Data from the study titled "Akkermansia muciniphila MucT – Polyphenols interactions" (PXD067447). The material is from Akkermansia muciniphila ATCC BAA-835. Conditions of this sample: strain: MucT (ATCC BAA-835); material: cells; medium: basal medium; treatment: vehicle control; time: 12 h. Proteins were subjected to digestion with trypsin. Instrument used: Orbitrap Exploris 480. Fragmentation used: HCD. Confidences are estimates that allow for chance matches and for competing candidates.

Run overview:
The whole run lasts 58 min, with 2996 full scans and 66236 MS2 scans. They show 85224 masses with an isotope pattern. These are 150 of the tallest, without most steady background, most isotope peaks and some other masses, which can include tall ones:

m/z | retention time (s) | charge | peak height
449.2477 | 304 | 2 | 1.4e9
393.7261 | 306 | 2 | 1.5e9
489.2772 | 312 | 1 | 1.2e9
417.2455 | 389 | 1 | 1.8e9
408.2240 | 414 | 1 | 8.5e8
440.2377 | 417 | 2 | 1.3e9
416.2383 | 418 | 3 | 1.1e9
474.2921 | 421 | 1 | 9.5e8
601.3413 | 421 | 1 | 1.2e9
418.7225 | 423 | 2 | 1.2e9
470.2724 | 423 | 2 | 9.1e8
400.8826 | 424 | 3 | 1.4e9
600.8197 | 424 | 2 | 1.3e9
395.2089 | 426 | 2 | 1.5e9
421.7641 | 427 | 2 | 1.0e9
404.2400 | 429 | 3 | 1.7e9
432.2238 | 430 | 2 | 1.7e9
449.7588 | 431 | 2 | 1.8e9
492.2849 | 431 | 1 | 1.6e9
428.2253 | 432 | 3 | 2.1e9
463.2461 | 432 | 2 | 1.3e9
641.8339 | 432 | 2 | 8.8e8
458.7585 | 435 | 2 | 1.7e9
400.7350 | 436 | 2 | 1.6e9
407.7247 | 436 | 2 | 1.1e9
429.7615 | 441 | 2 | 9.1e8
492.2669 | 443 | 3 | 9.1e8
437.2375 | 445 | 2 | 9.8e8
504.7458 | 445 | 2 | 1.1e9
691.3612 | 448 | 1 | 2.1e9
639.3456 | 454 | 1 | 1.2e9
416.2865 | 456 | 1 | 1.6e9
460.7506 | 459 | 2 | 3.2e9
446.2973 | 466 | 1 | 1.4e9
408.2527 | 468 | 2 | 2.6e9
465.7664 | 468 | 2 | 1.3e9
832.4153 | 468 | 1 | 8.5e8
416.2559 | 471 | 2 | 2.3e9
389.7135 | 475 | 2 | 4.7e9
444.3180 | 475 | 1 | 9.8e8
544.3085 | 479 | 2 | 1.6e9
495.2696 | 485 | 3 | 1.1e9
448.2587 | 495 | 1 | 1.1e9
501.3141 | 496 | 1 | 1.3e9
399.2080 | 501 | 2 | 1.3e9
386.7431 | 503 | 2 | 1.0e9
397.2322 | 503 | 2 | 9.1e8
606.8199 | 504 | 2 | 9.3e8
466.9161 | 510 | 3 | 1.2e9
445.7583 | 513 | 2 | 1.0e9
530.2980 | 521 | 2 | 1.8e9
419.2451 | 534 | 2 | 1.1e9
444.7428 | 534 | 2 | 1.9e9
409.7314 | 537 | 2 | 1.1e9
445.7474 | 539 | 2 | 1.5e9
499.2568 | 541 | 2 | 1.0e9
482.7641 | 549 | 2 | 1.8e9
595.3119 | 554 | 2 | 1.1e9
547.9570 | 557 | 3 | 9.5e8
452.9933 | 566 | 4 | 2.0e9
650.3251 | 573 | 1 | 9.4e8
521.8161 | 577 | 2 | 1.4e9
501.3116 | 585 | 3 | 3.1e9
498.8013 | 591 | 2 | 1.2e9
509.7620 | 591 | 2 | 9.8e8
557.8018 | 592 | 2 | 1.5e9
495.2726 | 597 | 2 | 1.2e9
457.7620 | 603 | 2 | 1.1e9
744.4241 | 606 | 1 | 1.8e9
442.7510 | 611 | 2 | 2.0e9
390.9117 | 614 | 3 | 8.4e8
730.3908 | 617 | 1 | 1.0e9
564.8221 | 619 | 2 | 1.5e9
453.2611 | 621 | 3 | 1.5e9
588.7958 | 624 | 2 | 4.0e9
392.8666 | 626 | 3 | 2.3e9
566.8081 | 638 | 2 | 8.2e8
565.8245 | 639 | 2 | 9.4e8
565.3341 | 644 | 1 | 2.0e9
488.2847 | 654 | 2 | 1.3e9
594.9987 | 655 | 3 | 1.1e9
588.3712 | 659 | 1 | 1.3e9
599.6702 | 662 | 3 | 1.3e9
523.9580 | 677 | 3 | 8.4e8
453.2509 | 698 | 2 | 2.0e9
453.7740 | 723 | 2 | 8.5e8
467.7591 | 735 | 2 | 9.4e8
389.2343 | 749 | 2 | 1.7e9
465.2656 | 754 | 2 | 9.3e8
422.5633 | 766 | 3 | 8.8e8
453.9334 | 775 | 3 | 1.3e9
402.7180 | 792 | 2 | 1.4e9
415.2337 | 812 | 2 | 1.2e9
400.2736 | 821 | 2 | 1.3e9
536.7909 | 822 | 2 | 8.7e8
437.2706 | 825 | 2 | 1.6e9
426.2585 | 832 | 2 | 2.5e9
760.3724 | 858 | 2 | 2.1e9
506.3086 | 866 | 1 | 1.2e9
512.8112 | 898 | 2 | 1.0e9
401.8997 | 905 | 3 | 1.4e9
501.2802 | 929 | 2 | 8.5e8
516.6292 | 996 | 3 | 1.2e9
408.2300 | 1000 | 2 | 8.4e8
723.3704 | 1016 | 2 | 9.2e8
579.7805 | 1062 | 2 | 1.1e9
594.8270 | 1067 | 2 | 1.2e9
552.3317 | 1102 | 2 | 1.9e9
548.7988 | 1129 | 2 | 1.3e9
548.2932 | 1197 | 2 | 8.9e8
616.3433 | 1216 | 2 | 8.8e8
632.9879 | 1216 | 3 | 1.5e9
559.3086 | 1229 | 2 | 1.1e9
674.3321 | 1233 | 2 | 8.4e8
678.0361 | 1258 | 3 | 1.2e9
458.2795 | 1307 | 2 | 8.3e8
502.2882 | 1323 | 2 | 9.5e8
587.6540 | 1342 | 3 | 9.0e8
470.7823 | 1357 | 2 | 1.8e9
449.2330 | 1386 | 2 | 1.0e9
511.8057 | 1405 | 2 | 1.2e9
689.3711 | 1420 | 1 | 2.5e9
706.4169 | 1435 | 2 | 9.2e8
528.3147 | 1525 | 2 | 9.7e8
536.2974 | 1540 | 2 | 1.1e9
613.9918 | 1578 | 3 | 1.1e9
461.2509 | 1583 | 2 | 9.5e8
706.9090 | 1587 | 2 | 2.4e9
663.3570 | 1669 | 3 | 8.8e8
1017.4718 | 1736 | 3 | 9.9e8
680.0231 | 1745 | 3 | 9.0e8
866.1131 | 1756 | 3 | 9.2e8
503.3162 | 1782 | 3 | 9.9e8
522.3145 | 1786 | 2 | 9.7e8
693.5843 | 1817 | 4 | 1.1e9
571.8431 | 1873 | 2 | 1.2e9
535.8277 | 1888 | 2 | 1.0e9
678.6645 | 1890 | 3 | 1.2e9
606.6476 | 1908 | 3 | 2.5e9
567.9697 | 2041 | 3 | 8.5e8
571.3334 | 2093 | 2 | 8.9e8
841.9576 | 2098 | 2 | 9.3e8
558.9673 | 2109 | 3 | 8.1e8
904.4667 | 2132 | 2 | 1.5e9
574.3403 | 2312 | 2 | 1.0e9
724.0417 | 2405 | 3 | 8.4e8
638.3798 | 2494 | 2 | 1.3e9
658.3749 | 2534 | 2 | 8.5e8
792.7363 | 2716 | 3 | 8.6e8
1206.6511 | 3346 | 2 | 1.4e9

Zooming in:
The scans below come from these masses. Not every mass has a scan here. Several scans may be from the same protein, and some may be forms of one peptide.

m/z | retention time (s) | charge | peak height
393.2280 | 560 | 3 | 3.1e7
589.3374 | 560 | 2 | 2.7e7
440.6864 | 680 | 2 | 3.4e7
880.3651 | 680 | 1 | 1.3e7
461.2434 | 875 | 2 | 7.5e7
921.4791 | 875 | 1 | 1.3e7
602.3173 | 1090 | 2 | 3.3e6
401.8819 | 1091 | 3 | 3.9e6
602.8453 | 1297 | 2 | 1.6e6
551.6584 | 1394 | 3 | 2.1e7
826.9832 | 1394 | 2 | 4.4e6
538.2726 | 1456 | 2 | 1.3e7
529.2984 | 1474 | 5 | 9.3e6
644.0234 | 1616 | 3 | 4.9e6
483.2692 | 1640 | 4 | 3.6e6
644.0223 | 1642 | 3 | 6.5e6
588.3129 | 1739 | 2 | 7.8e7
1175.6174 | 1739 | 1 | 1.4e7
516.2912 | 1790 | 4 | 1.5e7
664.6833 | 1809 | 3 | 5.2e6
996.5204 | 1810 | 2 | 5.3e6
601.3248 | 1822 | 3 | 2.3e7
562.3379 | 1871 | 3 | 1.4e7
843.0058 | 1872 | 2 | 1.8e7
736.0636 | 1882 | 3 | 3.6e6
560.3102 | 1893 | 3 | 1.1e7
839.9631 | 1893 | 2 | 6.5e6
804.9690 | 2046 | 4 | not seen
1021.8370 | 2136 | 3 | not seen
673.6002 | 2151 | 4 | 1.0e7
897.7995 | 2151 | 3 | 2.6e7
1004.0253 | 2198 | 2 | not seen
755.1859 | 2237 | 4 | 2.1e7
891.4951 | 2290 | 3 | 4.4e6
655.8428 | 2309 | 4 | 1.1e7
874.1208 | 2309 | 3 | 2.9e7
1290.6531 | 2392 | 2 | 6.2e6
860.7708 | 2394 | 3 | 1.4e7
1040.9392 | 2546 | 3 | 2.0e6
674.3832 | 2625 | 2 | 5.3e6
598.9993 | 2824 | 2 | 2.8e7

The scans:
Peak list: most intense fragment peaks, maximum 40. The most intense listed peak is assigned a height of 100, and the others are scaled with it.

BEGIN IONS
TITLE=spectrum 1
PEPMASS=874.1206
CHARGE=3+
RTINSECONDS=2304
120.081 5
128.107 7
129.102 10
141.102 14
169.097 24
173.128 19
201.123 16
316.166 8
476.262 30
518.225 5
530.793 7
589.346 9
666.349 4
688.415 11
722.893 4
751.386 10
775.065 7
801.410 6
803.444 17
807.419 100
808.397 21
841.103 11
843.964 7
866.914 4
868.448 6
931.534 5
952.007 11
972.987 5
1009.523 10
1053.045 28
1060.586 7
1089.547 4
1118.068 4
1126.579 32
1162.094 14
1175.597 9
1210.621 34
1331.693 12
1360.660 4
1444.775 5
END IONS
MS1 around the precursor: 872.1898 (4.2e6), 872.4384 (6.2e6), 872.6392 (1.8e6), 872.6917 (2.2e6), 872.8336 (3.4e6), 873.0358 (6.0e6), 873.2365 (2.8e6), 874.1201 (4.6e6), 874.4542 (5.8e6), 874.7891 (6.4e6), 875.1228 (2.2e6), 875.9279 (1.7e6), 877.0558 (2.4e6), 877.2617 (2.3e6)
Best match: VTPAFSDCINKLGVDEKDVIPFGR
Certainty: 99%
Protein: Formate--tetrahydrofolate ligase (fhs, B2UN63)
Marked peaks:
y4	476.26
y5 +I	589.35
y6 +V	688.42
y7 +D	803.44
y8 +K	931.53
y9 +E	1060.59
y9^2	530.79
y10 +D	1175.60
y12 +GV	1331.69
y12^2	666.35
y13 +L	1444.78
y13^2	722.89
y15^2 +NK	843.96
y17^2 +CI	952.01
y18^2 +D	1009.52
y19^2 +S	1053.05
y20^2 +F	1126.58
y21^2 +A	1162.09
y21^3	775.07
y22^2 +P	1210.62
y22^3	807.42
y23^3 +T	841.10
b2 +VT	201.12
y20-NH3^2	1118.07
a2	173.13
precursor-NH3^3	868.45
int(PA-CO)	141.10
int(PA)	169.10
int(PAF)	316.17
int(PAFSD)	518.23
imm. F	120.08

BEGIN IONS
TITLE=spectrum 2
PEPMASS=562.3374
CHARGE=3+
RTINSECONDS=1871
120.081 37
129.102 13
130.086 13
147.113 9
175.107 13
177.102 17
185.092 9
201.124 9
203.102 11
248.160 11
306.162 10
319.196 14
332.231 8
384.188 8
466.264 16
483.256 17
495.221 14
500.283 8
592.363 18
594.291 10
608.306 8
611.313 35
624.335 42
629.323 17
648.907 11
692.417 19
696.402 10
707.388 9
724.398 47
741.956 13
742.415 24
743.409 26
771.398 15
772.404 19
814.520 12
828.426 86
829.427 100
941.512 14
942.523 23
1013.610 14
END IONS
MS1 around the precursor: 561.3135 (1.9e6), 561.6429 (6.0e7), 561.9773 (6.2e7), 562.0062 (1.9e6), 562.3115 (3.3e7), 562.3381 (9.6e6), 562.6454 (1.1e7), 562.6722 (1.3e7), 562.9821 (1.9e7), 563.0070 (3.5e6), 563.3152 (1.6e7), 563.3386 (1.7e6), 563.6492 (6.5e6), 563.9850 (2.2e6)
Best match: TTVSIGLAQGLQAIGKK
Certainty: 99%
Protein: Formate--tetrahydrofolate ligase (fhs, B2UN63)
Marked peaks:
y1 +K	147.11
y3 +GK	332.23
y8	814.52
y10 +AQ	1013.61
y12^2 +GL	592.36
y13^2 +I	648.91
y14^2 +S	692.42
y15^2 +V	741.96
b2 +TT	203.10
y1-H2O	129.10
y1-NH3	130.09
b2-H2O	185.09
a2	175.11
Probable co-eluting peptide: ESGKVQIIGFGTFATK, 3+, precursor 561.64. Ions: y2 248.16, y3 319.20, y4 466.26, y6 624.34, b6 629.32, b7 742.42, y8 828.43, y9 941.51

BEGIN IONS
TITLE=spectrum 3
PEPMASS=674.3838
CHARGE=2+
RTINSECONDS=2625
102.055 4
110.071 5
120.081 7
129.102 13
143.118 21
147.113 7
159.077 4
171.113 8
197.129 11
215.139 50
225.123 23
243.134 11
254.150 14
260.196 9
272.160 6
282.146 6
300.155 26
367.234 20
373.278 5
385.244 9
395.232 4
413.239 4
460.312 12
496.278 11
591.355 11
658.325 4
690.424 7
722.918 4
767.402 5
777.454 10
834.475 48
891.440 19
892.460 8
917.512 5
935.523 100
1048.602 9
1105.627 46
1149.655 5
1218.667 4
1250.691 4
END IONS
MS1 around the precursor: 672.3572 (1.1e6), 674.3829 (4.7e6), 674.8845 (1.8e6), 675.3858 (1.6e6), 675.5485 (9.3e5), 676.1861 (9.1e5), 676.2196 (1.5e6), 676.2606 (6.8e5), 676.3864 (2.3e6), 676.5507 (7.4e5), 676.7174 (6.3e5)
Best match: ELGITGSVMSLLK
Certainty: 98%
Protein: Formate--tetrahydrofolate ligase (fhs, B2UN63)
Marked peaks:
y1 +K	147.11
y2 +L	260.20
y3 +L	373.28
y4 +S	460.31
y5 +M	591.36
y6 +V	690.42
y7 +S	777.45
y8 +G	834.48
y9 +T	935.52
y10 +I	1048.60
y11 +G	1105.63
b2 +EL	243.13
b3 +G	300.16
b4 +I	413.24
y1-H2O	129.10
y9-H2O	917.51
b2-H2O	225.12
b3-H2O	282.15
b4-H2O	395.23
b5-H2O	496.28
a1	102.06
a2	215.14
a3	272.16
a4	385.24
int(LG-CO)	143.12
int(TG)	159.08
int(LG)	171.11

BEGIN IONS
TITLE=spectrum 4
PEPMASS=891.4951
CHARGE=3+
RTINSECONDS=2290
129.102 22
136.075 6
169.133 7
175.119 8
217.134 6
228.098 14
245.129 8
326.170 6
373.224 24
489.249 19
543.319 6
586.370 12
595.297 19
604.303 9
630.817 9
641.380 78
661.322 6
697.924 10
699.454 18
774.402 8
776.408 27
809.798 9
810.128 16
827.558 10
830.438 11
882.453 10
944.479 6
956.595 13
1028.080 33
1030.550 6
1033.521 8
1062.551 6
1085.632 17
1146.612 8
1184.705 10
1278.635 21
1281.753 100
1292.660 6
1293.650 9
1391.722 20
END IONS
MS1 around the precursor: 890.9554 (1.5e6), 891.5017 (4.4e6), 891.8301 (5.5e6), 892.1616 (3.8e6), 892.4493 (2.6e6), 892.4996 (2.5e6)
Best match: SSAPFKPLYESALPVEEKLNIIAR
Certainty: 90%
Protein: Formate--tetrahydrofolate ligase (fhs, B2UN63)
Marked peaks:
y1 +R	175.12
y5	586.37
y6 +L	699.45
y7 +K	827.56
y8 +E	956.60
y9 +E	1085.63
y9^2	543.32
y10 +V	1184.71
y11 +P	1281.75
y11^2	641.38
y12^2 +L	697.92
y18^2	1028.08
y21^3 +PFK	809.80
b11^2	604.30
b12 +A	1278.64
b13 +L	1391.72
b3-H2O	228.10
b11-H2O^2	595.30
b12-H2O^2	630.82
int(PF-CO)	217.13
int(PF)	245.13
int(PVE)	326.17
int(PFK)	373.22
int(PLYESA)	661.32
imm. Y	136.08
y21^3 isotope	810.13

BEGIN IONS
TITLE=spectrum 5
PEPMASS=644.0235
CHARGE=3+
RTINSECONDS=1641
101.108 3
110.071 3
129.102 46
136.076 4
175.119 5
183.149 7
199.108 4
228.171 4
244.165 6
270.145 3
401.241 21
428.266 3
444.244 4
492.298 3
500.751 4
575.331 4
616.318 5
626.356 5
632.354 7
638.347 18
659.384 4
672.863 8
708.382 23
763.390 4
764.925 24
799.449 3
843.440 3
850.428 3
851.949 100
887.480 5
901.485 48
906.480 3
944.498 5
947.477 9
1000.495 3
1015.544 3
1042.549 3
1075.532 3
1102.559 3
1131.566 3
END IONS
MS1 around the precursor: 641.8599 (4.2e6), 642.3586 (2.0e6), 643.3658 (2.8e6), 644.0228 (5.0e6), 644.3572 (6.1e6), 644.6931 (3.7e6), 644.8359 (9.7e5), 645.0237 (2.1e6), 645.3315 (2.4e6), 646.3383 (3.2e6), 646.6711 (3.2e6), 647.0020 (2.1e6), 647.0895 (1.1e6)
Best match: KVC(pam)LALRQPSMGPVFGR
Certainty: 90%
Protein: Formate--tetrahydrofolate ligase (fhs, B2UN63)
Marked peaks:
y1 +R	175.12
y5	575.33
y6 +G	632.35
y7 +M	763.39
y8 +S	850.43
y9 +P	947.48
y10 +Q	1075.53
y11^2 +R	616.32
y12^2 +L	672.86
y13^2 +A	708.38
y14^2 +L	764.93
y15^2 +C(pam)	851.95
y16^2 +V	901.49
b2 +KV	228.17
b7^2	428.27
b8^2 +Q	492.30
y15-NH3^2	843.44
a1	101.11
precursor-NH3^3	638.35

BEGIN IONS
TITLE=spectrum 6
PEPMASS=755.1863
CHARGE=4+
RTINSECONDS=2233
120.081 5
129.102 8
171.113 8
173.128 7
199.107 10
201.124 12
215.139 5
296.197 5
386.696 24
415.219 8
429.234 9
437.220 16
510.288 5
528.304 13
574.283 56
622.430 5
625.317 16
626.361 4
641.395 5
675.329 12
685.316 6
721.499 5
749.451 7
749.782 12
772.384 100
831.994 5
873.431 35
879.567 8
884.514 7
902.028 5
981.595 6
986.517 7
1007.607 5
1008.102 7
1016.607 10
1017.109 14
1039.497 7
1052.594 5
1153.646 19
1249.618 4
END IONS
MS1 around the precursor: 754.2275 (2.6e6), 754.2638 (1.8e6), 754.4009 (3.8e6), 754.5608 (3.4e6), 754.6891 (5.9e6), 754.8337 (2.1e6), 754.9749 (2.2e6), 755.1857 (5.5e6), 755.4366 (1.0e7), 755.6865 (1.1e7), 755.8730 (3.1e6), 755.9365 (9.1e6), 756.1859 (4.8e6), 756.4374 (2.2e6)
Best match: ISLDVLDKPATPGKLILVSAITPTPSGEGK
Certainty: 90%
Protein: Formate--tetrahydrofolate ligase (fhs, B2UN63)
Marked peaks:
y6	574.28
y7 +T	675.33
y8 +P	772.38
y8^2	386.70
y9 +T	873.43
y9^2	437.22
y10 +I	986.52
b2 +IS	201.12
b4 +LD	429.23
b5 +V	528.30
b8 +LDK	884.51
b10 +PA	1052.59
b11 +T	1153.65
b20^2	1016.61
b22^3 +IT	749.45
y1-H2O	129.10
b3-H2O	296.20
b5-H2O	510.29
b20-H2O^2	1007.61
b20-NH3^2	1008.10
a2	173.13
int(TP-CO)	171.11
int(TP)	199.11
int(IT)	215.14
int(SLDV)	415.22
int(PGKLIL)	622.43
b22^3 isotope	749.78
b20^2 isotope	1017.11

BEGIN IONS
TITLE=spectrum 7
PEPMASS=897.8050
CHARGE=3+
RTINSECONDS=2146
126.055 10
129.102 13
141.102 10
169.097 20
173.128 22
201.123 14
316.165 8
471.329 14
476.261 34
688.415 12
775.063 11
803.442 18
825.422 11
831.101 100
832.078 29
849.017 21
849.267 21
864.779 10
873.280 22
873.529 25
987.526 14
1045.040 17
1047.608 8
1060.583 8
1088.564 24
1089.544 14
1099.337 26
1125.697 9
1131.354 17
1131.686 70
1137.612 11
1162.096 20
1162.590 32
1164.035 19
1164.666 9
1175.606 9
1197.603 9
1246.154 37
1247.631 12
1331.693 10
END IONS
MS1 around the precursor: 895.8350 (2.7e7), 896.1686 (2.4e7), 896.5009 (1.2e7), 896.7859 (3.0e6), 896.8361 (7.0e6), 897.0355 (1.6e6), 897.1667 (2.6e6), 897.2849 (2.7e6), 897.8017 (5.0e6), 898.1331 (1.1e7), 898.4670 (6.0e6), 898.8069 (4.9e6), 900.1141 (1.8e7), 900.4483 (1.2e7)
Relative to scan 1, the neutral mass is about 71.05 Da heavier. Recurring here: scan 1's b2, y4, y6, y7, y9, y10 and y12. Moved by the same mass, divided by the ion's charge: that scan's y17^2 to 987.53, y18^2 to 1045.04, y19^2 to 1088.56, y20^2 to 1162.10, y21^2 to 1197.60.
Best match: VTPAFSDC(pam)INKLGVDEKDVIPFGR
Certainty: 70%
Protein: Formate--tetrahydrofolate ligase (fhs, B2UN63), if the peptide is right
Marked peaks:
y4	476.26
y6 +VI	688.42
y7 +D	803.44
y9 +EK	1060.58
y10 +D	1175.61
y12 +GV	1331.69
y17^2	987.53
y18^2 +D	1045.04
y19^2 +S	1088.56
y20^2 +F	1162.10
y21^2 +A	1197.60
y22^2 +P	1246.15
y23^3 +T	864.78
b2 +VT	201.12
a2	173.13
int(PAF)	316.17
y20^2 isotope	1162.59

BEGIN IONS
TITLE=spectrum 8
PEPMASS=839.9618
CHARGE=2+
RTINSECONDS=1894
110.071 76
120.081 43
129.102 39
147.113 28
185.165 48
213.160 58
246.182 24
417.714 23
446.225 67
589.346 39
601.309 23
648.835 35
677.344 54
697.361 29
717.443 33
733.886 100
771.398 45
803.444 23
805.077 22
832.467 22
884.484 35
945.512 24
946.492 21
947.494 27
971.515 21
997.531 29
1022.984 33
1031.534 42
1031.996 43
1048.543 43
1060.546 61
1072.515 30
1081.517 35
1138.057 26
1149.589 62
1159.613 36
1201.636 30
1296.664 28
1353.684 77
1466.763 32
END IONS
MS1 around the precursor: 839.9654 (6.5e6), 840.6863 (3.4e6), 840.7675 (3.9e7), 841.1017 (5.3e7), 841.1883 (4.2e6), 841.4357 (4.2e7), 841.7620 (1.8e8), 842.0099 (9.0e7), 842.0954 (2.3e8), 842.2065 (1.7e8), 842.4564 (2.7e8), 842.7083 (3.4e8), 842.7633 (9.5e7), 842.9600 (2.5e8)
Best match: IVIGFTTDDKPVFAR
Certainty: 99%
Protein: Formate--tetrahydrofolate ligase (fhs, B2UN63)
Marked peaks:
y5	589.35
y6 +K	717.44
y7 +D	832.47
y8 +D	947.49
y9 +T	1048.54
y10 +T	1149.59
y11 +F	1296.66
y11^2	648.84
y12 +G	1353.68
y12^2	677.34
y13 +I	1466.76
y13^2	733.89
b2 +IV	213.16
a2	185.17
imm. F	120.08
Probable co-eluting peptide: ETRVDAVLSNSFGFGGHNSSVIVK, 3+, precursor 840.77. Ions: y1 147.11, y2 246.18, b7 771.40, b8 884.48, b9 971.52, y12 1201.64

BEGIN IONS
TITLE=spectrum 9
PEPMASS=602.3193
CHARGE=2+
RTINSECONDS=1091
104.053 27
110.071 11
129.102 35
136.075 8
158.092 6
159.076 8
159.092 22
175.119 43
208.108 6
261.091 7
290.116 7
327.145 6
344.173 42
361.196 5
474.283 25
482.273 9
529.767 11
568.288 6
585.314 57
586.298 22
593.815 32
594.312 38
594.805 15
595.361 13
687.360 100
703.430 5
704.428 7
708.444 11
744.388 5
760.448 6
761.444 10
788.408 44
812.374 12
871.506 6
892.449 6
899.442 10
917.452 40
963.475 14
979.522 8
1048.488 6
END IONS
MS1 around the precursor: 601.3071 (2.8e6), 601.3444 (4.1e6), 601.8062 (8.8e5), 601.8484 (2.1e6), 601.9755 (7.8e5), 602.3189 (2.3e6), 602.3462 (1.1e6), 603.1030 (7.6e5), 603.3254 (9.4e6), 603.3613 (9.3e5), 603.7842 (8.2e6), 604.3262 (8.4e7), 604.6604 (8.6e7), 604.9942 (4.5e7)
Best match: QPSMGPVFGRK
Certainty: 60%
Protein: Formate--tetrahydrofolate ligase (fhs, B2UN63), if the peptide is right
Marked peaks:
y6	703.43
y7 +G	760.45
y1-H2O	129.10
y10-NH3^2	529.77
b2-H2O	208.11
precursor-NH3^2	593.82
imm. M	104.05
precursor-NH3^2 isotope	594.31

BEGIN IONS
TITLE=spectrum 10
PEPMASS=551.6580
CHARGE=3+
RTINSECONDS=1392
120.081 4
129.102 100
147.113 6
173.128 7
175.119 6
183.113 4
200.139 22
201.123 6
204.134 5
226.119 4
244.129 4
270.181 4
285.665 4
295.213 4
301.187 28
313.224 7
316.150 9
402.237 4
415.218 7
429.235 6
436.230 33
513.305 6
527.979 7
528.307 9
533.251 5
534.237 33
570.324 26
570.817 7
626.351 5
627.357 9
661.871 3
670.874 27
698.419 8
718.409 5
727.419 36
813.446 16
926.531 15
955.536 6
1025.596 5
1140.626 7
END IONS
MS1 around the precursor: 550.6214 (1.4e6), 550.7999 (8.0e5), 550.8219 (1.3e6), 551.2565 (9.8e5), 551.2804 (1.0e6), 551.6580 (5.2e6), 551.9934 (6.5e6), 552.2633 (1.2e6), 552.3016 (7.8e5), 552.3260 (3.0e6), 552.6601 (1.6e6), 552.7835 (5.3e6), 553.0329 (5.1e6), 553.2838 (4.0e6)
Best match: AKISLDVLDKPATPGK
Certainty: 99%
Protein: Formate--tetrahydrofolate ligase (fhs, B2UN63)
Marked peaks:
y1 +K	147.11
y2 +G	204.13
y3 +P	301.19
y4 +T	402.24
y6 +PA	570.32
y6^2	285.67
y7 +K	698.42
y8 +D	813.45
y9 +L	926.53
y10 +V	1025.60
y10^2	513.31
y11 +D	1140.63
y11^2	570.82
y12^2 +L	627.36
y13^2 +S	670.87
y14^2 +I	727.42
y15^3 +K	527.98
b2 +AK	200.14
b3 +I	313.22
b9	955.54
y1-H2O	129.10
y13-H2O^2	661.87
y14-H2O^2	718.41
b2-NH3	183.11
b3-H2O	295.21
int(IS-CO)	173.13
int(IS)	201.12
int(DK)	244.13
int(SLD)	316.15
int(SLDV)	415.22
int(ISLD)	429.24

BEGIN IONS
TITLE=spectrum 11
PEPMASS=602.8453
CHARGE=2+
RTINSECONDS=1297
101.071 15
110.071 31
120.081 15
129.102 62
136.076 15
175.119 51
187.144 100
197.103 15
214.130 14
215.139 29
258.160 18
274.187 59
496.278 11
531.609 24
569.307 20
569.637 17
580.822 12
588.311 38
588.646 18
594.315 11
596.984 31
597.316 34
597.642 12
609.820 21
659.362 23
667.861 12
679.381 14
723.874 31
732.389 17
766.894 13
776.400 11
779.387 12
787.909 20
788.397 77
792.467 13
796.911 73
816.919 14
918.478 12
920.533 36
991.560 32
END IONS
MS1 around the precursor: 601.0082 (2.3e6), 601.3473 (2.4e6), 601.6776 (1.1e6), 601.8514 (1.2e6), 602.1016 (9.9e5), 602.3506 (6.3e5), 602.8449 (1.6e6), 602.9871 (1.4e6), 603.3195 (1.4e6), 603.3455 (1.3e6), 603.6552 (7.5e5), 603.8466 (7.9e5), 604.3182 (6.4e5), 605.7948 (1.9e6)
Best match: GRPTGFTITVR
Certainty: 90%
Protein: Formate--tetrahydrofolate ligase (fhs, B2UN63)
Marked peaks:
y1 +R	175.12
y2 +V	274.19
y9	991.56
y9^2	496.28
b2 +GR	214.13
b2-NH3	197.10
imm. F	120.08

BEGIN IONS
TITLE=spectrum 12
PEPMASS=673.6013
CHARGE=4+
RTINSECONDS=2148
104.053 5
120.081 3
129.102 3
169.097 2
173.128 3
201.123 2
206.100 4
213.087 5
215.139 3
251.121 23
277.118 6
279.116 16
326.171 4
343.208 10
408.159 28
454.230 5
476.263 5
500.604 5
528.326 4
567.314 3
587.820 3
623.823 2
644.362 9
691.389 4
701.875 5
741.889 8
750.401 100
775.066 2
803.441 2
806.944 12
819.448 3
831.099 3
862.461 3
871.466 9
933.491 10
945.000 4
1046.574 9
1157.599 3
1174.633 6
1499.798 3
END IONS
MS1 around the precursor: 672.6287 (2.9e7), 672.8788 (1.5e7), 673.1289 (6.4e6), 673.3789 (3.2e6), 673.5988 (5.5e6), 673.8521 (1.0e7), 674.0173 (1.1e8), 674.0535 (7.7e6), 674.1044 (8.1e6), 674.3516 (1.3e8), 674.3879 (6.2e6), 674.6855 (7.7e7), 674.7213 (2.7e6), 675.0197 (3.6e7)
Best match: no confident match

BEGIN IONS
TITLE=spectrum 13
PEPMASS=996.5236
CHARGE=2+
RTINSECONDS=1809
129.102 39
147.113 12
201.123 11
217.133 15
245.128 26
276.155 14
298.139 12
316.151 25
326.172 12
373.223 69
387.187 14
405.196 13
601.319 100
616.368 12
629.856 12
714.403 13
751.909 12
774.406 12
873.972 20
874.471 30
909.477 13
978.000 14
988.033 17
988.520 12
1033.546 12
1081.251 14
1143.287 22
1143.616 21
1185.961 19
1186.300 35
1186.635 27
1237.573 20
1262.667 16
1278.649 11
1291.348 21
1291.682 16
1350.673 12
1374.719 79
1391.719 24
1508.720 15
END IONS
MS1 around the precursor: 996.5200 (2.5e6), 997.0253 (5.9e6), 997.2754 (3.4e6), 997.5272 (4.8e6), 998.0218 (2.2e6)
Relative to scan 4, this peptide measures about 680.43 Da lighter. Shared peaks include scan 4's b12 and b13. Moved by the same mass: that scan's y9 to 405.20 (y3 here), y11 to 601.32 (y5 here).
Best match: SSAPFKPLYESALPVEEK
Certainty: 99%
Protein: Formate--tetrahydrofolate ligase (fhs, B2UN63)
Marked peaks:
y1 +K	147.11
y2 +E	276.16
y3 +E	405.20
y5 +PV	601.32
y6 +L	714.40
y12	1374.72
y13^2 +K	751.91
y15^2 +PF	873.97
y16^2 +A	909.48
b12	1278.65
b13 +L	1391.72
y1-H2O	129.10
y3-H2O	387.19
int(PVE)	326.17
int(PFK)	373.22
y15^2 isotope	874.47

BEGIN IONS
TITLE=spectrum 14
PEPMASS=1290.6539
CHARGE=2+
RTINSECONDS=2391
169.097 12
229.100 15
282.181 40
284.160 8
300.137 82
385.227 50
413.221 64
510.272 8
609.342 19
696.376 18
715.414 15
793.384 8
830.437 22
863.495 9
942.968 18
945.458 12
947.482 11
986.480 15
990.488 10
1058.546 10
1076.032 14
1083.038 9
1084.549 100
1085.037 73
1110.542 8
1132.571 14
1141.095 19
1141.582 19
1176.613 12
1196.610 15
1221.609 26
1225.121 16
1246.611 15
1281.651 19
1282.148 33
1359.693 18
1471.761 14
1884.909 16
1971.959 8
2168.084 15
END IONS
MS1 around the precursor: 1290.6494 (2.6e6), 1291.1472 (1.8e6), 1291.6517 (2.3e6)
Best match: MPALPVSPNAMHIYLDDKGNVQGL
Certainty: 99%
Protein: Formate--tetrahydrofolate ligase (fhs, B2UN63)
Marked peaks:
y7	715.41
y8 +D	830.44
y9 +D	945.46
y10 +L	1058.55
y11 +Y	1221.61
y13 +HI	1471.76
y17	1884.91
y17^2	942.97
y18 +S	1971.96
y18^2	986.48
y20 +PV	2168.08
y20^2	1084.55
y21^2 +L	1141.10
y22^2 +A	1176.61
b2 +MP	229.10
b3 +A	300.14
b4 +L	413.22
b5 +P	510.27
b6 +V	609.34
b7 +S	696.38
b12	1246.61
b13 +I	1359.69
b20^2	1083.04
b21^2 +V	1132.57
b22^2 +Q	1196.61
b23^2 +G	1225.12
y14-NH3^2	793.38
y20-NH3^2	1076.03
a4	385.23
precursor-H2O^2	1281.65
precursor-NH3^2	1282.15
int(PA)	169.10
int(PAL)	282.18
int(PVS)	284.16

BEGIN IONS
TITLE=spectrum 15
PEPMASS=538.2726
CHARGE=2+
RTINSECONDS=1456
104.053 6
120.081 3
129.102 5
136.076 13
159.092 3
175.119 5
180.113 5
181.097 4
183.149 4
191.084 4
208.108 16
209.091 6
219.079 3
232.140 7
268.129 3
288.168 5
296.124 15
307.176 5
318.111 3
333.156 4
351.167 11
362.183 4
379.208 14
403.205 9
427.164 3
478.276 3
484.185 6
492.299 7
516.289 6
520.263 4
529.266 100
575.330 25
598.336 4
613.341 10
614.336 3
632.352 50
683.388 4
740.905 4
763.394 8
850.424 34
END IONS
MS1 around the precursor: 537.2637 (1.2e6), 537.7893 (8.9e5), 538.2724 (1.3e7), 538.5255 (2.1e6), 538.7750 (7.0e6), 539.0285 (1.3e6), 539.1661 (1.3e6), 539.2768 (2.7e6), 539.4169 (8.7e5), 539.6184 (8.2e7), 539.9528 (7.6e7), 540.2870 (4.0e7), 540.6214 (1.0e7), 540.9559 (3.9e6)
Against scan 5, this peptide measures about 854.52 Da lighter. The peaks in common include scan 5's y1, y5, y6, y7 and y8.
Best match: QPSMGPVFGR
Certainty: 99%
Protein: Formate--tetrahydrofolate ligase (fhs, B2UN63)
Marked peaks:
y1 +R	175.12
y2 +G	232.14
y3 +F	379.21
y4 +V	478.28
y5 +P	575.33
y5^2	288.17
y6 +G	632.35
y7 +M	763.39
y8 +S	850.42
y3-NH3	362.18
b2-H2O	208.11
b2-NH3	209.09
b3-NH3	296.12
b4-NH3	427.16
b5-NH3	484.19
precursor-H2O^2	529.27
int(SM-CO)	191.08
int(SM)	219.08
imm. M	104.05
imm. F	120.08

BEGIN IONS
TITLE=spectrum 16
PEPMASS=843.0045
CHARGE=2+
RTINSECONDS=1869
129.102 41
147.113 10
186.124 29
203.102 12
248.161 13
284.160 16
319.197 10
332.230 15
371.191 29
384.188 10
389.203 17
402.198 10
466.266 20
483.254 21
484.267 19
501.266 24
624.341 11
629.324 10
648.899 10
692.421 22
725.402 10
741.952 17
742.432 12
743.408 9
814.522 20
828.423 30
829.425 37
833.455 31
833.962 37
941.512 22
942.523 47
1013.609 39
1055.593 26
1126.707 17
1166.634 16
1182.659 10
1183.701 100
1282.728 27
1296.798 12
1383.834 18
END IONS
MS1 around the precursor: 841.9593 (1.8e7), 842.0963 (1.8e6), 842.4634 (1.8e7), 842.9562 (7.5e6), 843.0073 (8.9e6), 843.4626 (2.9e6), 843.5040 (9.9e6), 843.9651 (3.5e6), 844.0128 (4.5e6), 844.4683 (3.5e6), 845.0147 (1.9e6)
Same neutral mass as scan 2, at another charge and at about the same time. Recurring here: scan 2's b2, y1, y3, y8, y10, y13^2, y14^2 and y15^2.
Best match: TTVSIGLAQGLQAIGKK
Certainty: 99%
Protein: Formate--tetrahydrofolate ligase (fhs, B2UN63)
Marked peaks:
y1 +K	147.11
y3 +GK	332.23
y8	814.52
y10 +AQ	1013.61
y11 +L	1126.71
y12 +G	1183.70
y13 +I	1296.80
y13^2	648.90
y14 +S	1383.83
y14^2	692.42
y15^2 +V	741.95
b2 +TT	203.10
b4 +VS	389.20
y1-H2O	129.10
b3-H2O	284.16
b4-H2O	371.19
Probable co-eluting peptide: ESGKVQIIGFGTFATK, 2+, precursor 841.96. Ions: y2 248.16, y3 319.20, b4 402.20, y4 466.27, b5 501.27, b6 629.32, y8 828.42, y9 941.51, y11 1182.66

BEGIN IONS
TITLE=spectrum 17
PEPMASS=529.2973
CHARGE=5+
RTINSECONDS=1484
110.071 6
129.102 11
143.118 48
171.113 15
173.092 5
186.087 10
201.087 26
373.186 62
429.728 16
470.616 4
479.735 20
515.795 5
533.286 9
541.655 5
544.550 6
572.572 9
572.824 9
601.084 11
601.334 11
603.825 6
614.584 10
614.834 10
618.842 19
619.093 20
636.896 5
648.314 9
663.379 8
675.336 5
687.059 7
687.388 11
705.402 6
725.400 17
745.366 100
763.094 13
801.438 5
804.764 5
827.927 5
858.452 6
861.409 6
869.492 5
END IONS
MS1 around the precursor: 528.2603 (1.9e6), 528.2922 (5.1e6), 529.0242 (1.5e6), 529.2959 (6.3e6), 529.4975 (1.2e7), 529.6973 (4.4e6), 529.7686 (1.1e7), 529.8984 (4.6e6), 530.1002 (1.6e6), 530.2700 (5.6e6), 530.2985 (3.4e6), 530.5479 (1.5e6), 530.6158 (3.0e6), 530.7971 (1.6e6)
Best match: GLANLDAHLDAAAHYKRPVVVAVNK
Certainty: 90%
Protein: Formate--tetrahydrofolate ligase (fhs, B2UN63)
Marked peaks:
y11^2	636.90
y12^3 +H	470.62
y15^3 +AAA	541.66
y16^2 +D	869.49
y18^3 +HL	663.38
y19^3 +A	687.06
y20^3 +D	725.40
y21^3 +L	763.09
b2 +GL	171.11
y1-H2O	129.10
a2	143.12
imm. H	110.07
y19^3 isotope	687.39
Probable co-eluting peptide: EALPDGMGIR, 2+, precursor 529.77. Ions: b2 201.09, y5 533.29, y6 648.31, y7 745.37, y8 858.45

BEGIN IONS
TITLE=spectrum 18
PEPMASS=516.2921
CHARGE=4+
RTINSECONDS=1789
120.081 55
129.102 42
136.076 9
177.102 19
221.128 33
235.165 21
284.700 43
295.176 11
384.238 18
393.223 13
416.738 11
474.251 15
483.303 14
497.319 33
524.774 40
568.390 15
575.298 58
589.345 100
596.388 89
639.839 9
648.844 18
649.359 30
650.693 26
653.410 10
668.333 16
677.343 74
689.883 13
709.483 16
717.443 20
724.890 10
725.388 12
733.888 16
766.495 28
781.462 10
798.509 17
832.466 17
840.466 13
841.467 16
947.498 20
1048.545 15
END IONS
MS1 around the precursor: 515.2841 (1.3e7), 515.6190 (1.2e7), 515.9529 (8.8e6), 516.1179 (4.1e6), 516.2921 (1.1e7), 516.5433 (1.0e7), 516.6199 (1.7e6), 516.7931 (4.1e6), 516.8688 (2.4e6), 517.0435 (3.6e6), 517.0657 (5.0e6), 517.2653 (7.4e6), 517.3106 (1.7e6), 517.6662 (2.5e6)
Compared with scan 8, the neutral mass is about 383.23 Da heavier. Shared peaks include scan 8's y5, y6, y7, y8, y9, y12^2 and y13^2. Shifted by that mass: scan 8's b2 to 596.39 (b5 here).
Best match: INRIVIGFTTDDKPVFAR
Certainty: 99%
Protein: Formate--tetrahydrofolate ligase (fhs, B2UN63)
Marked peaks:
y3 +FAR	393.22
y5 +PV	589.35
y5^2	295.18
y6 +K	717.44
y7 +D	832.47
y7^2	416.74
y8 +D	947.50
y8^2	474.25
y9 +T	1048.55
y9^2	524.77
y10^2 +T	575.30
y12^2 +GF	677.34
y13^2 +I	733.89
b3 +INR	384.24
b4 +I	497.32
b5 +V	596.39
b7 +IG	766.50
y12-H2O^2	668.33
y13-H2O^2	724.89
a5	568.39
int(NRIV)	483.30
imm. F	120.08
y13-H2O^2 isotope	725.39

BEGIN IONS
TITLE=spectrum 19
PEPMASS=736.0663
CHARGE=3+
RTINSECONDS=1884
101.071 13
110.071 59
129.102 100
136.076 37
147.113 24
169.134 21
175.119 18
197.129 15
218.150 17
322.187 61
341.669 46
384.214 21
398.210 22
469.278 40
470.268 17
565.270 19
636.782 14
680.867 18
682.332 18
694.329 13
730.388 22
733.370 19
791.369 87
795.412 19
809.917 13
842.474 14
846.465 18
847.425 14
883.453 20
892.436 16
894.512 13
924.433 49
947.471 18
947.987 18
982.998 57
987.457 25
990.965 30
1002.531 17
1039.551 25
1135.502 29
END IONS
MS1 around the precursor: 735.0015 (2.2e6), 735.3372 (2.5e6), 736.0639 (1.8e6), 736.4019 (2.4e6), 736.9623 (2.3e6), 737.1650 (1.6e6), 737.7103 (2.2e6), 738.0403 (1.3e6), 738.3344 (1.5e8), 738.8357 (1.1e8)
Best match: KLAQFEASRLTDLPIC(pam)MAK
Certainty: 70%
Protein: Formate--tetrahydrofolate ligase (fhs, B2UN63), if the peptide is right
Marked peaks:
y1 +K	147.11
y2 +A	218.15
y6	733.37
y7 +L	846.47
y14^2	809.92
y15^2 +F	883.45
y16^2 +Q	947.47
y17^2 +A	983.00
y18^2 +L	1039.55
b12^2	680.87
b15^2 +LPI	842.47
y1-H2O	129.10
precursor-NH3^3	730.39
imm. Q	101.07

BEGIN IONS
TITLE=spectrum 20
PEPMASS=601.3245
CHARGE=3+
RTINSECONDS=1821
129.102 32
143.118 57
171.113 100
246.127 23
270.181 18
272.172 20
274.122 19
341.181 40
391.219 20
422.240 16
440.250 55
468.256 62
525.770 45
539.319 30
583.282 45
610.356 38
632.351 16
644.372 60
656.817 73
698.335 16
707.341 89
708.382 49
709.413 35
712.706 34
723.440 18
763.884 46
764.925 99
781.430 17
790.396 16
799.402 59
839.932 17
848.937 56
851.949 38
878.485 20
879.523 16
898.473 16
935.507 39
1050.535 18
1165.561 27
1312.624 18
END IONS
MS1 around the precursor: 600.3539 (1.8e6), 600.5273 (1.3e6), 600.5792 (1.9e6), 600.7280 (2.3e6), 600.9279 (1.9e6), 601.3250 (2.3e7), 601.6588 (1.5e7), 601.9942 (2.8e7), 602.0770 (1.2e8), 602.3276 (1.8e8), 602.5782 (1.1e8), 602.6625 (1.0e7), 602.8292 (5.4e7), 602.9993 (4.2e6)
Best match: VC(pam)LALRQPSMGPVFGR
Certainty: 40%
Protein: Formate--tetrahydrofolate ligase (fhs, B2UN63), if the peptide is right
Marked peaks:
y6	632.35
y13^2	708.38
y14^2 +L	764.93
y15^2 +C(pam)	851.95
b2 +VC(pam)	274.12
b6-H2O	709.41
b8-NH3	935.51
b8-NH3^2	468.26
a2	246.13

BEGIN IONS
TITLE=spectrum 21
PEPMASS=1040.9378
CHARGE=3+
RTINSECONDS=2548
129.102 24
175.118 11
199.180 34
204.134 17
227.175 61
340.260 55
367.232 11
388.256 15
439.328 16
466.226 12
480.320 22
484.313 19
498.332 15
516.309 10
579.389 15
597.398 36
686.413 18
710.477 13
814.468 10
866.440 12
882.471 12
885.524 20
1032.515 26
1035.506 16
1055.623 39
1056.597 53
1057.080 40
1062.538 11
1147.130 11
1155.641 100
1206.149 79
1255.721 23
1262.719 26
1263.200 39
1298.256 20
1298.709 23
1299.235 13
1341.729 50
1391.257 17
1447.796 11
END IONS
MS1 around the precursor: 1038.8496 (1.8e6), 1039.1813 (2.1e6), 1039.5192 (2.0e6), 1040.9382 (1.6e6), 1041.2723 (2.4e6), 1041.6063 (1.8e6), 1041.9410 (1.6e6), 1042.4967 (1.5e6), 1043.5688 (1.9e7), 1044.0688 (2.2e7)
Best match: LILVSAITPTPSGEGKTTVSIGLAQGLQAIGK
Certainty: 90%
Protein: Formate--tetrahydrofolate ligase (fhs, B2UN63)
Marked peaks:
y2 +GK	204.13
y4 +AI	388.26
y5 +Q	516.31
y7 +GL	686.41
y8 +Q	814.47
y9 +A	885.52
y11 +GL	1055.62
y13 +SI	1255.72
y22^2	1056.60
y24^2 +PT	1155.64
y25^2 +T	1206.15
y26^2 +I	1262.72
y28^2 +SA	1341.73
y29^2 +V	1391.26
y30^2 +L	1447.80
b2 +LI	227.18
b3 +L	340.26
b4 +V	439.33
b6 +SA	597.40
b7 +I	710.48
y1-H2O	129.10
y24-NH3^2	1147.13
b6-H2O	579.39
a2	199.18

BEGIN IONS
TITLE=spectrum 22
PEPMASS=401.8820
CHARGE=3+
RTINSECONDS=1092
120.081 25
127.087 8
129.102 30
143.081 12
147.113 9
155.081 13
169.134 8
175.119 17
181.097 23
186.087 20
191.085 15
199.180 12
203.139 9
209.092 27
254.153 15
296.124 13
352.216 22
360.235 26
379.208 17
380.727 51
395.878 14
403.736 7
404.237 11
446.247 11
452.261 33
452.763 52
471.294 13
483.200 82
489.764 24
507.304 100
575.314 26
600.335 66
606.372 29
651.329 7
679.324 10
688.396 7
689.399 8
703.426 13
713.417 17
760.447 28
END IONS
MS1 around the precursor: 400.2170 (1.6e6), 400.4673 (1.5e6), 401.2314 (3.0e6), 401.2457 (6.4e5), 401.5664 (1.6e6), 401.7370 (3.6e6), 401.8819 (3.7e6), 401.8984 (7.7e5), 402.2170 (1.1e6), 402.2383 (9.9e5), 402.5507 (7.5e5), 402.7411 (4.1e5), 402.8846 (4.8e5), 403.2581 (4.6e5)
Relative to scan 15, this peptide measures about 128.09 Da heavier. Shifted by that mass, divided by the ion's charge: scan 15's y2 to 360.24 (y3 here), y3 to 507.30 (y4 here), y4 to 606.37 (y5 here), y5 to 703.43 (y6 here), y5^2 to 352.22 (y6^2 here).
Best match: QPSMGPVFGRK
Certainty: 99%
Protein: Formate--tetrahydrofolate ligase (fhs, B2UN63)
Marked peaks:
y1 +K	147.11
y3 +GR	360.24
y4 +F	507.30
y4^2	254.15
y5 +V	606.37
y6 +P	703.43
y6^2	352.22
y7 +G	760.45
y7^2	380.73
y8^2 +M	446.25
y9^2 +S	489.76
y1-H2O	129.10
b2-NH3	209.09
b3-NH3	296.12
b5-H2O	483.20
b7-H2O	679.32
precursor-H2O^3	395.88
int(GP-CO)	127.09
int(GP)	155.08
imm. F	120.08

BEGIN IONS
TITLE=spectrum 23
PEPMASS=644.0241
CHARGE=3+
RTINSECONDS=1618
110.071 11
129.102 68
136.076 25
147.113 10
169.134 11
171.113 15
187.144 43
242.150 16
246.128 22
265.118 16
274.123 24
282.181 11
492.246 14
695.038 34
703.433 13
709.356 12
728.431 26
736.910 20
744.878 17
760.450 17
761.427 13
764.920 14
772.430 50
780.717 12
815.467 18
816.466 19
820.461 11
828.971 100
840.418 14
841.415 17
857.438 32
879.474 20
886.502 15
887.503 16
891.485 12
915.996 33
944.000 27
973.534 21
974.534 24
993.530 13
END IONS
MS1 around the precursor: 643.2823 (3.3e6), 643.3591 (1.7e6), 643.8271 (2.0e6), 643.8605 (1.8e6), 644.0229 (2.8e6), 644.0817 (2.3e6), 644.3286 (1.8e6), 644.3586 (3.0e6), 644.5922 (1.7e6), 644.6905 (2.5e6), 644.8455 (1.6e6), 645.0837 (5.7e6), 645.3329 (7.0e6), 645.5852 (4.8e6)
Against scan 22, the neutral mass is about 726.43 Da heavier. The peaks in common include that scan's y1, y6 and y7.
Best match: VC(pam)LALRQPSMGPVFGRK
Certainty: 90%
Protein: Formate--tetrahydrofolate ligase (fhs, B2UN63)
Marked peaks:
y1 +K	147.11
y6	703.43
y7 +G	760.45
y8 +M	891.49
y13^2	736.91
y14^2 +A	772.43
y15^2 +L	828.97
y16^2 +C(pam)	916.00
b2 +VC(pam)	274.12
y1-H2O	129.10
y15-NH3^2	820.46
a2	246.13

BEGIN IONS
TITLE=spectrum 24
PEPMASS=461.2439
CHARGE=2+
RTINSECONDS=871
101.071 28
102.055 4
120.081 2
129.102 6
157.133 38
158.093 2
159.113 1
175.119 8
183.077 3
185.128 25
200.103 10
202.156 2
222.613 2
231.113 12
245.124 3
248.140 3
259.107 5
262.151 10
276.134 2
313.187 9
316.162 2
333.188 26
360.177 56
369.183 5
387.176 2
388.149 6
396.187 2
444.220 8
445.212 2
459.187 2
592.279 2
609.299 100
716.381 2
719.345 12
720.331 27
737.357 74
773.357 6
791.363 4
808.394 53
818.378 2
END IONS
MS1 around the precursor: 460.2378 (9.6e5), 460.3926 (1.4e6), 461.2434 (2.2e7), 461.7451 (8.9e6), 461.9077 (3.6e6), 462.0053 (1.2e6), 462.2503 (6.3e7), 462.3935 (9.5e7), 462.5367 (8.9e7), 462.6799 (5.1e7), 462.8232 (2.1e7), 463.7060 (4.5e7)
Best match: LAQFEASR
Certainty: 99%
Protein: Formate--tetrahydrofolate ligase (fhs, B2UN63)
Marked peaks:
y1 +R	175.12
y2 +S	262.15
y3 +A	333.19
y5 +FE	609.30
y6 +Q	737.36
y6^2	369.18
y7 +A	808.39
b2 +LA	185.13
b3 +Q	313.19
y1-NH3	158.09
y2-NH3	245.12
y3-NH3	316.16
y4-H2O	444.22
y4-H2O^2	222.61
y6-H2O	719.35
y6-NH3	720.33
y6-H2O^2	360.18
y7-NH3	791.36
y7-NH3^2	396.19
a2	157.13
int(AQ)	200.10
int(QF-CO)	248.14
int(QF)	276.13
imm. Q	101.07
imm. E	102.06
imm. F	120.08

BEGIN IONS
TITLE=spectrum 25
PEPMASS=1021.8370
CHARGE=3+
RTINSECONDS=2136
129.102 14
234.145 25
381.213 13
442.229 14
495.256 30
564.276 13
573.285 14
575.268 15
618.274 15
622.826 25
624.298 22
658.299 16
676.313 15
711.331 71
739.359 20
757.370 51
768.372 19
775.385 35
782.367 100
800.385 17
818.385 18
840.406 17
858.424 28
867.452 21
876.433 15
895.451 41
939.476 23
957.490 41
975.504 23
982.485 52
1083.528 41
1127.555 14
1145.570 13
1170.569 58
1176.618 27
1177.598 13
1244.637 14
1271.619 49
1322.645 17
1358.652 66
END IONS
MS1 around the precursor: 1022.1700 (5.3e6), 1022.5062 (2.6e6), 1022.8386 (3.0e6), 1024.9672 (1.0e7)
Best match: TGTSLDTVTVSTVSDAGLSTSTSIASENFSK
Certainty: 99%
Protein: PEP-CTERM protein-sorting domain-containing protein (Amuc_0952, B2UQP9)
Marked peaks:
y2 +SK	234.15
y3 +F	381.21
y4 +N	495.26
y5 +E	624.30
y6 +S	711.33
y7 +A	782.37
y8 +I	895.45
y9 +S	982.49
y10 +T	1083.53
y11 +S	1170.57
y12 +T	1271.62
y13 +S	1358.65
b6	575.27
b7 +T	676.31
b8 +V	775.39
b9 +T	876.43
b10 +V	975.50
y1-H2O	129.10
b5-H2O	442.23
b7-H2O	658.30
b8-H2O	757.37
b9-H2O	858.42
b10-H2O	957.49
b12-H2O	1145.57
b13-H2O	1244.64

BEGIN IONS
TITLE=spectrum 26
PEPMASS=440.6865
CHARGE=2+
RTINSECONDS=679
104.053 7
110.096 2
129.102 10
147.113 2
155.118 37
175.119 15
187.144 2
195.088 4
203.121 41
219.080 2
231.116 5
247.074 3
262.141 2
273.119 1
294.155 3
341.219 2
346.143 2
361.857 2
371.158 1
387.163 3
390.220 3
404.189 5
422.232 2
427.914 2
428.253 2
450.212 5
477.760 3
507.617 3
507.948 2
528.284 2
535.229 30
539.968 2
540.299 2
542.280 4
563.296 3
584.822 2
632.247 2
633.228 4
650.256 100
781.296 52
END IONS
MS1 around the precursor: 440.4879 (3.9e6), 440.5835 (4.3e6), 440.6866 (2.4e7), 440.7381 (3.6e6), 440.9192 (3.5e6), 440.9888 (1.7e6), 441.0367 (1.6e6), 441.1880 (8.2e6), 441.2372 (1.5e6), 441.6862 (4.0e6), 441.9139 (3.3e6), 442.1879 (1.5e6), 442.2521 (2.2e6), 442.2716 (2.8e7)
Best match: VMDMNDR
Certainty: 99%
Protein: Formate--tetrahydrofolate ligase (fhs, B2UN63)
Marked peaks:
y1 +R	175.12
y3 +ND	404.19
y4 +M	535.23
y5 +D	650.26
y6 +M	781.30
b2 +VM	231.12
b3 +D	346.14
y2-NH3	273.12
y3-NH3	387.16
y5-H2O	632.25
y5-NH3	633.23
a2	203.12
int(MD-CO)	219.08
int(MD)	247.07
imm. M	104.05

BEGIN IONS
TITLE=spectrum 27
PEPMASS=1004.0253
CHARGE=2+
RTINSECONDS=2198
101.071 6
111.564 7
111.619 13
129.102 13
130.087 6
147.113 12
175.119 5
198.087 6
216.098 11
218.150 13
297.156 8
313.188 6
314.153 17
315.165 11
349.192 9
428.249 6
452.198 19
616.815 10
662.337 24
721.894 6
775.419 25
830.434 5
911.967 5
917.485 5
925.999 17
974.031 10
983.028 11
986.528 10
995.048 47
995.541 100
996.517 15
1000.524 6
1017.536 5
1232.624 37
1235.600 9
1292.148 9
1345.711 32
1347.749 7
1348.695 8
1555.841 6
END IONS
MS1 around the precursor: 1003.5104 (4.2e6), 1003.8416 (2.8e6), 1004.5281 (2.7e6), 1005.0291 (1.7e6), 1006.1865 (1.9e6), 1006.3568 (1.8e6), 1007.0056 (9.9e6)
Best match: LAQFEASRLTDLPICMAK
Certainty: 99%
Protein: Formate--tetrahydrofolate ligase (fhs, B2UN63)
Marked peaks:
y1 +K	147.11
y2 +A	218.15
y3 +M	349.19
y4 +C	452.20
y6 +PI	662.34
y7 +L	775.42
y16^2	911.97
b3 +LAQ	313.19
b11	1232.62
b11^2	616.82
b12 +L	1345.71
b13^2 +P	721.89
b14 +I	1555.84
y1-H2O	129.10
y1-NH3	130.09
int(PIC)	314.15
imm. Q	101.07

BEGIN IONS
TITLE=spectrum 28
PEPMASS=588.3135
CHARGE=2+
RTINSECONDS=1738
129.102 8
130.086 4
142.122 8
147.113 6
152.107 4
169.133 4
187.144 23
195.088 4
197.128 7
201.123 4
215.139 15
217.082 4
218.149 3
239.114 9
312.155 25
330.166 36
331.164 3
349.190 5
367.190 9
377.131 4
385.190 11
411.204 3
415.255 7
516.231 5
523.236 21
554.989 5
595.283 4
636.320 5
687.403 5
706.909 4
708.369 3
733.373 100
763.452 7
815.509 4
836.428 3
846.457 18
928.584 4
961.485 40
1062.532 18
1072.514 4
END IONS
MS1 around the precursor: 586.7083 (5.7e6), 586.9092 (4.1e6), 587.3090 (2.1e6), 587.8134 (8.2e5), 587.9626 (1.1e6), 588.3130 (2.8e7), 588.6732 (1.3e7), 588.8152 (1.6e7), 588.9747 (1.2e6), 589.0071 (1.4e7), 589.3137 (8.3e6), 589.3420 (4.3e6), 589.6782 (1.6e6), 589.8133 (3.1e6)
Against scan 27, the neutral mass is about 831.42 Da lighter. Recurring here: that scan's y1, y2 and y3.
Best match: LTDLPIC(pam)MAK
Certainty: 90%
Protein: Formate--tetrahydrofolate ligase (fhs, B2UN63)
Marked peaks:
y1 +K	147.11
y2 +A	218.15
y3 +M	349.19
y4 +C(pam)	523.24
y5 +I	636.32
y6 +P	733.37
y6^2	367.19
y7 +L	846.46
y8 +D	961.49
y9 +T	1062.53
b2 +LT	215.14
b3 +D	330.17
y1-H2O	129.10
y1-NH3	130.09
y2-NH3	201.12
b2-H2O	197.13
b3-H2O	312.16
a2	187.14
int(TD)	217.08
int(C(pam)MA)	377.13
int(PIC(pam))	385.19
int(PIC(pam)M)	516.23

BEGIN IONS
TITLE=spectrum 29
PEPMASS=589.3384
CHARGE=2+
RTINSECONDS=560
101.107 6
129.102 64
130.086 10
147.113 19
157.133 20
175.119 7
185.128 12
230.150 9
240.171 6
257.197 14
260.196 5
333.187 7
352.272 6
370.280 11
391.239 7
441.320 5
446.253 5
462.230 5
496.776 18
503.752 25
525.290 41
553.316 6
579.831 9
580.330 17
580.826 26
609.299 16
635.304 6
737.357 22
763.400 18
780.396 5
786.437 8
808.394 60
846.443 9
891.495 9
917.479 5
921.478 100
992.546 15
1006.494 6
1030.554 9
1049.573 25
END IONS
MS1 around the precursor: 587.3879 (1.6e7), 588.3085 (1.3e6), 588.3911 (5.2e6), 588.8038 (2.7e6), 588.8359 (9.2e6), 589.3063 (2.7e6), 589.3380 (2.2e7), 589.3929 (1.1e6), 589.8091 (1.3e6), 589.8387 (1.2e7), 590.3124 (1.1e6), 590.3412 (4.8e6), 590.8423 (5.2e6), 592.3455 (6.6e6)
Compared with scan 24, the neutral mass is about 256.19 Da heavier. The peaks in common include scan 24's y1, y3, y5, y6 and y7. Moved by the same mass: scan 24's b2 to 441.32 (b4 here).
Best match: KKLAQFEASR
Certainty: 99%
Protein: Formate--tetrahydrofolate ligase (fhs, B2UN63)
Marked peaks:
y1 +R	175.12
y3 +AS	333.19
y4 +E	462.23
y5 +F	609.30
y6 +Q	737.36
y7 +A	808.39
y8 +L	921.48
y9 +K	1049.57
y9^2	525.29
b2 +KK	257.20
b3 +L	370.28
b4 +A	441.32
b2-NH3	240.17
b3-H2O	352.27
a1	101.11
precursor-H2O^2	580.33
precursor-NH3^2	580.83
int(LA-CO)	157.13
int(LA)	185.13

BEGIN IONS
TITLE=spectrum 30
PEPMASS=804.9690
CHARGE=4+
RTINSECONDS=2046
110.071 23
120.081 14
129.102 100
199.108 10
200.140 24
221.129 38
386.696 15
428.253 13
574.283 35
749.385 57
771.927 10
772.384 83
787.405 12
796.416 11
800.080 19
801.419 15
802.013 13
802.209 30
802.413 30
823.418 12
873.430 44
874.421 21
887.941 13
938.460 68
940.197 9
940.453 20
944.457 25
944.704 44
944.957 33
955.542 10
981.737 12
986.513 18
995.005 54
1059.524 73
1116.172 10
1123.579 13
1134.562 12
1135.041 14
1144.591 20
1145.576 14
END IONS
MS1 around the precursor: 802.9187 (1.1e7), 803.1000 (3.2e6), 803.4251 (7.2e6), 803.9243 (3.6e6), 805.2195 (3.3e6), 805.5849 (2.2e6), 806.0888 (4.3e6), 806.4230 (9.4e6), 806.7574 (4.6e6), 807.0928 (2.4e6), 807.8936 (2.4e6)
Against scan 6, the neutral mass is about 199.13 Da heavier. Recurring here: scan 6's y6, y8, y8^2, y9 and y10. Shifted by that mass, divided by the ion's charge: that scan's b20^2 to 1116.17 (b22^2 here).
Best match: AKISLDVLDKPATPGKLILVSAITPTPSGEGK
Certainty: 60%
Protein: Formate--tetrahydrofolate ligase (fhs, B2UN63), if the peptide is right
Marked peaks:
y6	574.28
y8 +PT	772.38
y8^2	386.70
y9 +T	873.43
y10 +I	986.51
y12 +SA	1144.59
b2 +AK	200.14
b9	955.54
b22^2	1116.17
y1-H2O	129.10

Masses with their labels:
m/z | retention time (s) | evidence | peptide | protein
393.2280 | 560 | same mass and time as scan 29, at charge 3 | KKLAQFEASR | fhs
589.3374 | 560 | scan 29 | KKLAQFEASR | fhs
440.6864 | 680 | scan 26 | VMDMNDR | fhs
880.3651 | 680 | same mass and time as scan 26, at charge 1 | VMDMNDR | fhs
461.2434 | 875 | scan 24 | LAQFEASR | fhs
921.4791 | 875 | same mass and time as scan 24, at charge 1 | LAQFEASR | fhs
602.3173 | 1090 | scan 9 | QPSMGPVFGRK (uncertain) | fhs, if the peptide is right
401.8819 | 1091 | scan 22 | QPSMGPVFGRK | fhs
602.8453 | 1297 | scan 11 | GRPTGFTITVR | fhs
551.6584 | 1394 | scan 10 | AKISLDVLDKPATPGK | fhs
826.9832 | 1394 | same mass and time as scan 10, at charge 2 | AKISLDVLDKPATPGK | fhs
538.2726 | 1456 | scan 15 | QPSMGPVFGR | fhs
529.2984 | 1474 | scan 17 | GLANLDAHLDAAAHYKRPVVVAVNK | fhs
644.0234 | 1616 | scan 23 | VC(pam)LALRQPSMGPVFGRK | fhs
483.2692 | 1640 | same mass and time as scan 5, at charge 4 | KVC(pam)LALRQPSMGPVFGR | fhs
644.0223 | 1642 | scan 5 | KVC(pam)LALRQPSMGPVFGR | fhs
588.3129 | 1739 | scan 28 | LTDLPIC(pam)MAK | fhs
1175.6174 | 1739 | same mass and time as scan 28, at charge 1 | LTDLPIC(pam)MAK | fhs
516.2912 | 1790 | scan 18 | INRIVIGFTTDDKPVFAR | fhs
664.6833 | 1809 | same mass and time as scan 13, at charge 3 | SSAPFKPLYESALPVEEK | fhs
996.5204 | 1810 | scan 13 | SSAPFKPLYESALPVEEK | fhs
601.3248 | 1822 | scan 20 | VC(pam)LALRQPSMGPVFGR (only a guess) | fhs, if the peptide is right
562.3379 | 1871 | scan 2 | TTVSIGLAQGLQAIGKK | fhs
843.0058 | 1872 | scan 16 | TTVSIGLAQGLQAIGKK | fhs
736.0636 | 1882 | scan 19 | KLAQFEASRLTDLPIC(pam)MAK (uncertain) | fhs, if the peptide is right
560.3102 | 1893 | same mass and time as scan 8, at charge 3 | IVIGFTTDDKPVFAR | fhs
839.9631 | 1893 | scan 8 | IVIGFTTDDKPVFAR | fhs
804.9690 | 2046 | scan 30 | AKISLDVLDKPATPGKLILVSAITPTPSGEGK (uncertain) | fhs, if the peptide is right
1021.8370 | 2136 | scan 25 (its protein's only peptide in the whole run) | TGTSLDTVTVSTVSDAGLSTSTSIASENFSK | PEP-CTERM protein-sorting domain-containing protein (B2UQP9) (rests on one peptide)
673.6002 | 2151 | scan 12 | unassigned | -
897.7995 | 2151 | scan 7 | VTPAFSDC(pam)INKLGVDEKDVIPFGR (uncertain) | fhs, if the peptide is right
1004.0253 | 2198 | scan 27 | LAQFEASRLTDLPICMAK | fhs
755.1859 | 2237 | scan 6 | ISLDVLDKPATPGKLILVSAITPTPSGEGK | fhs
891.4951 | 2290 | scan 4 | SSAPFKPLYESALPVEEKLNIIAR | fhs
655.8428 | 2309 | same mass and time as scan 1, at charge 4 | VTPAFSDCINKLGVDEKDVIPFGR | fhs
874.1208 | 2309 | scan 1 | VTPAFSDCINKLGVDEKDVIPFGR | fhs
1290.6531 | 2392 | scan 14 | MPALPVSPNAMHIYLDDKGNVQGL | fhs
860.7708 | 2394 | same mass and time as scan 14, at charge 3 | MPALPVSPNAMHIYLDDKGNVQGL | fhs
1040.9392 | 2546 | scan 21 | LILVSAITPTPSGEGKTTVSIGLAQGLQAIGK | fhs
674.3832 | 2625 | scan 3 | ELGITGSVMSLLK | fhs
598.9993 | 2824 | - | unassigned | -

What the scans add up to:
- Scans 1, 2, 3, 4, 5, 6, 8, 10, 11, 13, 14, 15, 16, 17, 18, 21, 22, 23, 24, 26, 27, 28 and 29: 22 peptides of Formate--tetrahydrofolate ligase (fhs, B2UN63). These scans cover residues 19-42, 45-110, 170-176, 221-251, 358-382, 432-455, 471-490, 503-513 and 534-557 of its 557 residues. Scans 7, 9, 19, 20 and 30 may belong here too.